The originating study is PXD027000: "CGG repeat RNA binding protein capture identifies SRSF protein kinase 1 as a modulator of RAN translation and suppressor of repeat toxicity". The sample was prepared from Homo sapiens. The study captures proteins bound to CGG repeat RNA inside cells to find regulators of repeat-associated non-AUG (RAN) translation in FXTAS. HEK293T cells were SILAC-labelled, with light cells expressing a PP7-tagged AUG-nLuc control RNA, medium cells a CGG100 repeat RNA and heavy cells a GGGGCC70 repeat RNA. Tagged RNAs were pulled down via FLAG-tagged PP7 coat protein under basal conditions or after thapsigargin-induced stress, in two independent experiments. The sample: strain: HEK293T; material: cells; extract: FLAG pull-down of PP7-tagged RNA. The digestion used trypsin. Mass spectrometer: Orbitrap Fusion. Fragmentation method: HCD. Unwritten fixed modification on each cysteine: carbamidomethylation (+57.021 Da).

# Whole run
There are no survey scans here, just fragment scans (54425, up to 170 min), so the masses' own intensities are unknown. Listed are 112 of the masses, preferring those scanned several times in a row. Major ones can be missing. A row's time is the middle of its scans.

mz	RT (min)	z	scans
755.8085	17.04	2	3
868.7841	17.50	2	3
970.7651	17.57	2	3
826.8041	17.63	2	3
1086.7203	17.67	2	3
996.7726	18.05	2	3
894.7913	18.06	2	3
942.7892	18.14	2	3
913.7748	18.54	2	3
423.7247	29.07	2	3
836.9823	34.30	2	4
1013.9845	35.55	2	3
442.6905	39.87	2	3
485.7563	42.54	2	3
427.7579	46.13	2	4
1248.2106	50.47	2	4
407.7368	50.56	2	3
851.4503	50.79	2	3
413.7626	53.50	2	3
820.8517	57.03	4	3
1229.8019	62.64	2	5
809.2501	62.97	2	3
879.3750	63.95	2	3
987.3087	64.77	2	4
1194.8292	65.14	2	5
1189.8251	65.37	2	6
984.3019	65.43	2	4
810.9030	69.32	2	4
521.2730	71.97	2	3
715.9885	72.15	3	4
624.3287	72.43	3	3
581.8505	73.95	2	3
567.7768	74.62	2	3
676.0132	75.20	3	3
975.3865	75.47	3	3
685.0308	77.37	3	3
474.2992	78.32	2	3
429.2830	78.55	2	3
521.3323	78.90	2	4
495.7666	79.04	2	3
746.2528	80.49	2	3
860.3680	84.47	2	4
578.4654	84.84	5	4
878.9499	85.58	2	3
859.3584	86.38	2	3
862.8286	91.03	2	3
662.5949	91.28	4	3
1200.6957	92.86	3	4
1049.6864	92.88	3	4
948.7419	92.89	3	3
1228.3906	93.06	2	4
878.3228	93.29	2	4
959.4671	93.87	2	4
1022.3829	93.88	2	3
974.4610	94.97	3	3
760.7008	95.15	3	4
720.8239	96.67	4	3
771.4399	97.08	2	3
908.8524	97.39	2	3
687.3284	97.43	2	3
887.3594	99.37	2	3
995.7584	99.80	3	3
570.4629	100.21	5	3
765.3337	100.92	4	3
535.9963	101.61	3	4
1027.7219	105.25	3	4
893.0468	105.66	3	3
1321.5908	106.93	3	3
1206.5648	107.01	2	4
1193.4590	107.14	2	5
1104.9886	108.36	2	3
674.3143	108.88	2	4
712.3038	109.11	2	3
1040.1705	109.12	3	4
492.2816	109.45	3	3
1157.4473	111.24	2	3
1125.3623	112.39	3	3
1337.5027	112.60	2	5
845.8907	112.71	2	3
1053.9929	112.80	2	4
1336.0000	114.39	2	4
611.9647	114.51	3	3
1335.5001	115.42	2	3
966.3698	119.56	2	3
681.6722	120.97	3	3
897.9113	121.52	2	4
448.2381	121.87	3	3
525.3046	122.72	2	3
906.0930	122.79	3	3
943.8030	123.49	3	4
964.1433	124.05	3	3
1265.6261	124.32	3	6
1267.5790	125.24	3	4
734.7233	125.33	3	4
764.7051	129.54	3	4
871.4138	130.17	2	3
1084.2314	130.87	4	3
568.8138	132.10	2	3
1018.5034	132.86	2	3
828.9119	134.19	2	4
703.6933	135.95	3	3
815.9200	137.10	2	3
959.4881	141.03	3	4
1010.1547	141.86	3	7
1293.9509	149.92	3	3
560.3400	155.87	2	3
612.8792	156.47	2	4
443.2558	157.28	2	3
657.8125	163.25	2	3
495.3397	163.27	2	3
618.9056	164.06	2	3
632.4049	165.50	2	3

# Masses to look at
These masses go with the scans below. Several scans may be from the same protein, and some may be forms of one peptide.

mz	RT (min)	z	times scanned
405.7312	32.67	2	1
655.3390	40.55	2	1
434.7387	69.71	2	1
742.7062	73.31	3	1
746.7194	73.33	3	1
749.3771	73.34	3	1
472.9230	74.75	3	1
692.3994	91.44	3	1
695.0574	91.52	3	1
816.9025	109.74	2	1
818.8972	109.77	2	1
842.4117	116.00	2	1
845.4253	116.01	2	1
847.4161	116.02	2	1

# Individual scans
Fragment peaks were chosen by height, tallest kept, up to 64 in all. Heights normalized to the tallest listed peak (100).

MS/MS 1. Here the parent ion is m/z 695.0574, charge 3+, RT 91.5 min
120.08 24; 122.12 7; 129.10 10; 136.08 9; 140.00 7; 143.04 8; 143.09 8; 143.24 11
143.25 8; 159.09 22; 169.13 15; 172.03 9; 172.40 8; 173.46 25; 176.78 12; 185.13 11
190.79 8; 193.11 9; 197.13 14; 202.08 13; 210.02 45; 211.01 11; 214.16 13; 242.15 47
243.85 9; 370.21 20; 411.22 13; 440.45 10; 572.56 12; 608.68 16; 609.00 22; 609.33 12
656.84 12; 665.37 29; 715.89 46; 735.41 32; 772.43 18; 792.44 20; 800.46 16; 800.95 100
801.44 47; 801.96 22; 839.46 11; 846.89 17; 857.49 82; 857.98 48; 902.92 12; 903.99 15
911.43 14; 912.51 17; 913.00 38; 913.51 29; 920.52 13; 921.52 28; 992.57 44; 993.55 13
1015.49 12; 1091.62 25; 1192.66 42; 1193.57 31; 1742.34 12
Fragment ions: y1 at 185.13; a3 at 214.16; b3 at 242.15; b4 at 370.21; y3 at 411.22; b13-H2O^2 at 609.33; y12-NH3^2 at 656.84; y12^2 at 665.37; y13^2 at 715.89; y6 at 735.41; y14^2 at 772.43; y15-NH3^2 at 792.44; y15^2 at 800.95; y16^2 at 857.49; y17-H2O^2 at 912.51; y17-NH3^2 at 913.00; y17^2 at 921.52; b10 at 992.57; b11 at 1091.62; y11 at 1192.66
Proposed peptide: GAIQLGITHTVGSLSTK(+8)PER(+10)
P(correct): 0.99

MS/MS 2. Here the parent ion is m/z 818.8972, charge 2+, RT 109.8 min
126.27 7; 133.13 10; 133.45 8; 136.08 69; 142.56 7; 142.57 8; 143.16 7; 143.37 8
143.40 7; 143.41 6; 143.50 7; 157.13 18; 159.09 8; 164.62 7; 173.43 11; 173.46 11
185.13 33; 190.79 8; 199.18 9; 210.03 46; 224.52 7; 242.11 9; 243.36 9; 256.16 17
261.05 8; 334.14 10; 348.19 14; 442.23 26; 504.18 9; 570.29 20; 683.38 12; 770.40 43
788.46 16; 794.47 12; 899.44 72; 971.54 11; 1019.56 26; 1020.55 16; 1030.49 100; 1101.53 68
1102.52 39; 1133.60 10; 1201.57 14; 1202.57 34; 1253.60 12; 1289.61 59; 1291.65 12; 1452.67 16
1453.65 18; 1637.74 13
Fragment ions: imm(Y) at 136.08; a2 at 157.13; b2 at 185.13; y2 at 256.16; b3 at 348.19; y4 at 442.23; y5 at 570.29; y6 at 683.38; y7 at 770.40; y8 at 899.44; y9 at 1030.49; y10 at 1101.53; y11 at 1202.57; y12 at 1289.61; b14 at 1452.67
Proposed peptide: ALYSTAMESIQGEAR(+10)
P(correct): 0.99

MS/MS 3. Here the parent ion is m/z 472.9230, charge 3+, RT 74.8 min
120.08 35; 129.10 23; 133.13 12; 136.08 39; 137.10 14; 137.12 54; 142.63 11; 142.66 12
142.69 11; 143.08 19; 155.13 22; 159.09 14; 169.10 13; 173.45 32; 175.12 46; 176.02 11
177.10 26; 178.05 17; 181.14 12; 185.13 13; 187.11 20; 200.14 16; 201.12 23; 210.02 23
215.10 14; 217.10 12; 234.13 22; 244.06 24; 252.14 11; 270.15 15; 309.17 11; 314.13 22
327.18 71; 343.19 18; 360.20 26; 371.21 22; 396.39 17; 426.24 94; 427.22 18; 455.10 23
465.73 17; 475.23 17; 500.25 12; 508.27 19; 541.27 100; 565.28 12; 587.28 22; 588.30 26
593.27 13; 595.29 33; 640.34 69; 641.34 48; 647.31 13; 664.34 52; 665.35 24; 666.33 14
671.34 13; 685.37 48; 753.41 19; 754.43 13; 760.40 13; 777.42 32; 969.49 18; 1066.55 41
Fragment ions: y1-H2O at 137.12; y1 at 155.13; a2 at 187.11; b2 at 215.10; y2-H2O at 252.14; y2 at 270.15; y3-H2O at 309.17; int. PSE at 314.13; y3 at 327.18; y4 at 426.24; int. PSEI at 427.22; y5 at 541.27; y6 at 640.34; b6-NH3 at 647.31; b6 at 664.34; y7 at 753.41; b7-NH3 at 760.40; b7 at 777.42; y9 at 969.49; y10 at 1066.55
Proposed peptide: VDK(+8)PSEIVDVGDK(+8)
P(correct): 0.99

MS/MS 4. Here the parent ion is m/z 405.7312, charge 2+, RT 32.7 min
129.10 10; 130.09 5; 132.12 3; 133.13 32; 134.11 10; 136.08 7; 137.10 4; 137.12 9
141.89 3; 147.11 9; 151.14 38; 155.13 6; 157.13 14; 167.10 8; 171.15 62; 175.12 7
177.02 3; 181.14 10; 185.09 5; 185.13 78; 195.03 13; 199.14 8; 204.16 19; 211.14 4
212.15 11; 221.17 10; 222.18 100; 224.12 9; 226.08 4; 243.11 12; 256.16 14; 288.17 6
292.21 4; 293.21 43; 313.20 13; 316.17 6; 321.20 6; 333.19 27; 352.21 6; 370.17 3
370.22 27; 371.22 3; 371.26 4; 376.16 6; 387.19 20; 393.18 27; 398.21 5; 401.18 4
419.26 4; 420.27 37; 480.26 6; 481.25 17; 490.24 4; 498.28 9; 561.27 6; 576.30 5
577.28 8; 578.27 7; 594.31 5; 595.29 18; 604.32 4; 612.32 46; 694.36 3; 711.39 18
Fragment ions: y1-H2O at 137.12; y1 at 155.13; a2 at 171.15; b2 at 199.14; y2 at 212.15; y3 at 313.20; y4-H2O at 352.21; y4 at 370.22; int. NQGT at 401.18; b5-H2O at 480.26; y5 at 498.28; y6-H2O at 594.31; y6-NH3 at 595.29; y6 at 612.32; y7-NH3 at 694.36; y7 at 711.39
Proposed peptide: VVNQGTGK(+8)
P(correct): 0.99

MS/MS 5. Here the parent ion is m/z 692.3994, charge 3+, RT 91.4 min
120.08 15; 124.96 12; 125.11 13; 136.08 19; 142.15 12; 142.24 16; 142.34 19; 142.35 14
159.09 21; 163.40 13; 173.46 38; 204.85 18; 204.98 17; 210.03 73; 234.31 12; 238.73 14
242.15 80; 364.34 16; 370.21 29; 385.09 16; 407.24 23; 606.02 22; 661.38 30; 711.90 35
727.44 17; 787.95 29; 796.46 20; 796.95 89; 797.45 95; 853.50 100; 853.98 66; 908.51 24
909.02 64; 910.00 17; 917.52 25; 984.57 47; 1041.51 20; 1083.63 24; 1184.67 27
Relative to scan 1, the neutral mass is about 7.97 Da lighter. The peaks in common include that scan's b3 and b4. Shifted by that mass, divided by the ion's charge: that scan's y6 to 727.44, y11 to 1184.67, y12^2 to 661.38, y13^2 to 711.90, y15^2 to 796.95.
Fragment ions: b3 at 242.15; b4 at 370.21; y3 at 407.24; y12^2 at 661.38; y13^2 at 711.90; y6 at 727.44; y15-H2O^2 at 787.95; y15^2 at 796.95; y15^2 13C at 797.45; y16^2 at 853.50; y17-H2O^2 at 908.51; y17-NH3^2 at 909.02; y17^2 at 917.52; y9 at 984.57; y10 at 1083.63; y11 at 1184.67
Proposed peptide: GAIQLGITHTVGSLSTK(+4)PER(+6)
P(correct): 0.99

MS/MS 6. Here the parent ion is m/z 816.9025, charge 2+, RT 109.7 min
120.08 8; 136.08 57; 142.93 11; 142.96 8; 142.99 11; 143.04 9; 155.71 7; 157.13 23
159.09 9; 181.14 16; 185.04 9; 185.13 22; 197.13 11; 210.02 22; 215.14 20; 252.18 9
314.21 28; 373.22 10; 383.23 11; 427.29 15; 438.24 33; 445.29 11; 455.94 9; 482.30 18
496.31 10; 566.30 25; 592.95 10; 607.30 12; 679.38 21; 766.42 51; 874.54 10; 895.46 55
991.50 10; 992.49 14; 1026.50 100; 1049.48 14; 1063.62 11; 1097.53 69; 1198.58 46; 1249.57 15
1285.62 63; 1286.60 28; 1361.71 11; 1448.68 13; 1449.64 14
Relative to scan 2, the neutral mass is about 3.99 Da lighter. Shared peaks include scan 2's b2. Shifted by that mass: scan 2's y2 to 252.18, y4 to 438.24, y5 to 566.30, y6 to 679.38, y7 to 766.42.
Fragment ions: imm(Y) at 136.08; a2 at 157.13; y1 at 181.14; b2 at 185.13; y2 at 252.18; y4 at 438.24; y5 at 566.30; b6 at 607.30; y6 at 679.38; y7 at 766.42; y8 at 895.46; y9 at 1026.50; y10 at 1097.53; y11 at 1198.58; y12 at 1285.62; y13 at 1448.68
Proposed peptide: ALYSTAMESIQGEAR(+6)
P(correct): 0.99

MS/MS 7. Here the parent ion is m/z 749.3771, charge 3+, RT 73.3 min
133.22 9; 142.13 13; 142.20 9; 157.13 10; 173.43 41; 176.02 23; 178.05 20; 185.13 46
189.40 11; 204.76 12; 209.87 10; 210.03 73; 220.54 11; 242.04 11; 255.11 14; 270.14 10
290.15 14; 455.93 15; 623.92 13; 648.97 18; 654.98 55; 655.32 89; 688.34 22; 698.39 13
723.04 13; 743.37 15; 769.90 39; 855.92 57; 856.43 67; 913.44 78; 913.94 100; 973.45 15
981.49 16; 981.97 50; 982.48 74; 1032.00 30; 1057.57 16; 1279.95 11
Fragment ions: a2 at 157.13; b2 at 185.13; y17^3 at 654.98; y17^3 13C at 655.32; precursor-H2O^3 at 743.37; y13^2 at 769.90; y15^2 at 855.92; y15^2 13C at 856.43; y16^2 at 913.44; y16^2 13C at 913.94; y17-NH3^2 at 973.45; y17^2 at 981.97; y17^2 13C at 982.48
Proposed peptide: ALVHDGDTVSVHR(+10)PGFYAER(+10)
P(correct): 0.90

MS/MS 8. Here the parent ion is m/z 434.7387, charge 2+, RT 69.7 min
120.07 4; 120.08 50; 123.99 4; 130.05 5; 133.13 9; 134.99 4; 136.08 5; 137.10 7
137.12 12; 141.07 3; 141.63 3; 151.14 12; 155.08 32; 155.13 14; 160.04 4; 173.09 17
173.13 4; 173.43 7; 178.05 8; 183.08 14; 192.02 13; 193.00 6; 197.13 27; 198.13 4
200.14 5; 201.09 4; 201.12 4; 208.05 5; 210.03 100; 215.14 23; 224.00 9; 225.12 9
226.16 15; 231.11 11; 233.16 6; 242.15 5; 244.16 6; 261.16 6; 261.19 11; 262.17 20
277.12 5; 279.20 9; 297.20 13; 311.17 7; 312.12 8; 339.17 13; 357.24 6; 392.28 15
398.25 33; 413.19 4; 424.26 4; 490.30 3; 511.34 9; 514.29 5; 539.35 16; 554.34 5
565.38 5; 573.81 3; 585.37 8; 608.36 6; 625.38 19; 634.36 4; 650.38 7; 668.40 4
Fragment ions: imm(F) at 120.08; y1-H2O at 133.13; y1 at 151.14; a2 at 173.09; b2-H2O at 183.08; b2 at 201.09; y2-H2O at 261.19; y2-NH3 at 262.17; y2 at 279.20; b3-H2O at 312.12; y3 at 392.28; y4 at 539.35; y5-H2O at 650.38; y5 at 668.40
Proposed peptide: EAEFLQK(+4)
P(correct): 0.99

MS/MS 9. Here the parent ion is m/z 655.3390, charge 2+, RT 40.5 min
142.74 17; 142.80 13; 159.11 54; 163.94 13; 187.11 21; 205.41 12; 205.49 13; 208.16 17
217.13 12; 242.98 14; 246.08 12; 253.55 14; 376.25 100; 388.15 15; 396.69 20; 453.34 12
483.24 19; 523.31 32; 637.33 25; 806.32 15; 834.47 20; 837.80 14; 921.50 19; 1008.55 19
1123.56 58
Fragment ions: a2 at 159.11; b2 at 187.11; y7 at 834.47; y8 at 921.50; y9 at 1008.55; y10 at 1123.56
Proposed peptide: SVDSSGETTYK(+4)K(+4)
P(correct): 0.80

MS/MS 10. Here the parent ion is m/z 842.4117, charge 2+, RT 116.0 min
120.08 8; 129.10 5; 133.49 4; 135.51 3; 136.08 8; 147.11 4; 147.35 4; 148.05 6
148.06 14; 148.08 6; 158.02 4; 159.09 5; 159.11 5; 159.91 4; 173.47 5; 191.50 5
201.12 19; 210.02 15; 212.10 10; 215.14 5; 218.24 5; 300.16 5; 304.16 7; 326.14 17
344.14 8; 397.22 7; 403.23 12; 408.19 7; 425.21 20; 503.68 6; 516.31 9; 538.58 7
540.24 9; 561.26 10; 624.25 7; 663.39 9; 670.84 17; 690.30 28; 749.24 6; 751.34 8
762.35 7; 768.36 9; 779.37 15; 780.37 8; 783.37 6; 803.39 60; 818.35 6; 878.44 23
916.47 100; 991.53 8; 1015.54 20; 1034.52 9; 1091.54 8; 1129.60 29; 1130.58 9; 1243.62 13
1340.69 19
Fragment ions: a2 at 201.12; int. PN at 212.10; y2 at 304.16; int. PNN at 326.14; b3 at 344.14; int. PNNV at 425.21; y4 at 561.26; y11^2 at 670.84; y5 at 690.30; b7-NH3 at 751.34; b7 at 768.36; y6 at 803.39; y7 at 916.47; y8 at 1015.54; y9 at 1129.60; y10 at 1243.62; y11 at 1340.69
Proposed peptide: DLDPNNVIIEQEER
P(correct): 0.99

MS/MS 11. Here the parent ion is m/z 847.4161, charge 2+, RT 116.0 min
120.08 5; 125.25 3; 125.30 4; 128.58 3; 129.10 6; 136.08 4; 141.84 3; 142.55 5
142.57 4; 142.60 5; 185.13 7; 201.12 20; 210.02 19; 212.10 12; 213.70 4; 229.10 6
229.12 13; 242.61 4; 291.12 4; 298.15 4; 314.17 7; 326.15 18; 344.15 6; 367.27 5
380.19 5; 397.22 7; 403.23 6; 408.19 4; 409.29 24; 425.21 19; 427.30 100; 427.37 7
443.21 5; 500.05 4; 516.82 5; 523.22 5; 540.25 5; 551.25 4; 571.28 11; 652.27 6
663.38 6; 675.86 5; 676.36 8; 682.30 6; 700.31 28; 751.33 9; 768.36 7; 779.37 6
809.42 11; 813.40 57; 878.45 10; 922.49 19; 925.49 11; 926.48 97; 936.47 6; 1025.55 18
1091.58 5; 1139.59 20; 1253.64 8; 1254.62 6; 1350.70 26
Relative to scan 10, the neutral mass is about 10.01 Da heavier. Recurring here: that scan's b3 and b7. Shifted by that mass: scan 10's y2 to 314.17, y4 to 571.28, y5 to 700.31, y6 to 813.40, y7 to 926.48.
Fragment ions: y1 at 185.13; a2 at 201.12; int. PN at 212.10; int. NN at 229.10; b2 at 229.12; y2 at 314.17; int. PNN at 326.15; b3 at 344.15; int. PNNV at 425.21; y3 at 443.21; y4 at 571.28; b6-NH3 at 652.27; y11^2 at 675.86; y11^2 13C at 676.36; y5-H2O at 682.30; y5 at 700.31; b7-NH3 at 751.33; b7 at 768.36; y6 at 813.40; y7 at 926.48; y8 at 1025.55; y9 at 1139.59; y10 at 1253.64; y11 at 1350.70
Proposed peptide: DLDPNNVIIEQEER(+10)
P(correct): 0.99

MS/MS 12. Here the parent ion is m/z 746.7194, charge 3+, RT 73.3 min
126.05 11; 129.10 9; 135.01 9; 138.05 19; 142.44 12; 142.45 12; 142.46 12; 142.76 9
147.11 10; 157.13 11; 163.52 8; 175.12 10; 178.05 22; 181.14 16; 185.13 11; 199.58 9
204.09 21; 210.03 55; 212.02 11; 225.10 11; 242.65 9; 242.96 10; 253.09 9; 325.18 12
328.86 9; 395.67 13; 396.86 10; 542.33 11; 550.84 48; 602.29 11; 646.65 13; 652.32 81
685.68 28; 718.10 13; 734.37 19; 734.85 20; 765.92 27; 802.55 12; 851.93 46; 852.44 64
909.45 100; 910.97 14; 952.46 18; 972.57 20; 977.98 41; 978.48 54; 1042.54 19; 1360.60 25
Relative to scan 7, the neutral mass is about 7.97 Da lighter. The peaks in common include that scan's b2. Shifted by that mass, divided by the ion's charge: that scan's y13^2 to 765.92, y15^2 to 851.93, y16^2 to 909.45, y17^2 to 977.98, y17^3 to 652.32.
Fragment ions: a2 at 157.13; y1 at 181.14; b2 at 185.13; y17^3 at 652.32; y13^2 at 765.92; y15^2 at 851.93; y15^2 13C at 852.44; y16^2 at 909.45; y17^2 at 977.98; y17^2 13C at 978.48
Proposed peptide: ALVHDGDTVSVHR(+6)PGFYAER(+6)
P(correct): 0.90

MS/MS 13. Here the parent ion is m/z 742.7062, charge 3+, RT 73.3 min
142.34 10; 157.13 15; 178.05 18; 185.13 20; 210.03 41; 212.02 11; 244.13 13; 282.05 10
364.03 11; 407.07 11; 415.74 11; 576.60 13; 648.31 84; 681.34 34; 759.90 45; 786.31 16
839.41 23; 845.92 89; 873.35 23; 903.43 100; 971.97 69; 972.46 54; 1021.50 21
Against scan 12, the neutral mass is about 12.04 Da lighter. Recurring here: that scan's b2. Moved by the same mass, divided by the ion's charge: that scan's y13^2 to 759.90, y15^2 to 845.92, y16^2 to 903.43, y17^2 to 971.97, y17^3 to 648.31.
Fragment ions: a2 at 157.13; b2 at 185.13; y17^3 at 648.31; y18^3 at 681.34; y13^2 at 759.90; y7 at 839.41; y15^2 at 845.92; y16^2 at 903.43; y17^2 at 971.97; y18^2 at 1021.50
Proposed peptide: ALVHDGDTVSVHRPGFYAER
P(correct): 0.90

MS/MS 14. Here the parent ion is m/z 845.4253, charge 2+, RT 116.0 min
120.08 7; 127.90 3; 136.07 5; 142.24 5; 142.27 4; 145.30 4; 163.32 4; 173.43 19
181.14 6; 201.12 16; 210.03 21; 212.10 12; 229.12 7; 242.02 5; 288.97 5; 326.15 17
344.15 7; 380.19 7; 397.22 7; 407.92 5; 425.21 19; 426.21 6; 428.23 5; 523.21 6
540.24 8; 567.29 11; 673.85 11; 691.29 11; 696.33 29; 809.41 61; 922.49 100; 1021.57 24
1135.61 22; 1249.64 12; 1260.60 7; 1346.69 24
Against scan 10, the neutral mass is about 6.03 Da heavier. Recurring here: that scan's b3. Shifted by that mass: scan 10's y4 to 567.29, y5 to 696.33, y6 to 809.41, y7 to 922.49, y8 to 1021.57.
Fragment ions: y1 at 181.14; a2 at 201.12; int. PN at 212.10; b2 at 229.12; int. PNN at 326.15; b3 at 344.15; int. PNNV at 425.21; y4 at 567.29; y11^2 at 673.85; y5 at 696.33; y6 at 809.41; y7 at 922.49; y8 at 1021.57; y9 at 1135.61; y10 at 1249.64; y11 at 1346.69
Proposed peptide: DLDPNNVIIEQEER(+6)
P(correct): 0.99

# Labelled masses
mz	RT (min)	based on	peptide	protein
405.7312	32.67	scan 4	VVNQGTGK(+8)	ZCCHC17
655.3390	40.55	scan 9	SVDSSGETTYK(+4)K(+4) (uncertain)	PIP5K1A, if the peptide is right
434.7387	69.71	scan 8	EAEFLQK(+4)	PIP5K1A (or a close relative)
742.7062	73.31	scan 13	ALVHDGDTVSVHRPGFYAER	PIP5K1A
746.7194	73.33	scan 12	ALVHDGDTVSVHR(+6)PGFYAER(+6)	PIP5K1A
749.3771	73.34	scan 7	ALVHDGDTVSVHR(+10)PGFYAER(+10)	PIP5K1A
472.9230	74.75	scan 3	VDK(+8)PSEIVDVGDK(+8)	ZCCHC17
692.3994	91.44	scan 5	GAIQLGITHTVGSLSTK(+4)PER(+6)	PIP5K1A
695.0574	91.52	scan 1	GAIQLGITHTVGSLSTK(+8)PER(+10)	PIP5K1A
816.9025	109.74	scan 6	ALYSTAMESIQGEAR(+6)	PIP5K1A (or a close relative)
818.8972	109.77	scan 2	ALYSTAMESIQGEAR(+10)	PIP5K1A (or a close relative)
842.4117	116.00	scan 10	DLDPNNVIIEQEER	ZCCHC17
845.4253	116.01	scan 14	DLDPNNVIIEQEER(+6)	ZCCHC17
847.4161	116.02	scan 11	DLDPNNVIIEQEER(+10)	ZCCHC17

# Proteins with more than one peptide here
- Scans 1, 2, 5, 6, 7, 8, 12 and 13: 4 peptides of Phosphatidylinositol 4-phosphate 5-kinase type-1 alpha (PIP5K1A, Q99755). These scans cover residues 87-106, 200-206, 358-372 and 421-440 of its 562 residues. 2 of the peptides could also come from a close relative. Scan 9 may belong here too.
- Scans 3, 4, 10, 11 and 14: 3 peptides of Zinc finger CCHC domain-containing protein 17 (ZCCHC17, Q9NP64). These scans cover residues 54-66 and 89-110 of its 241 residues.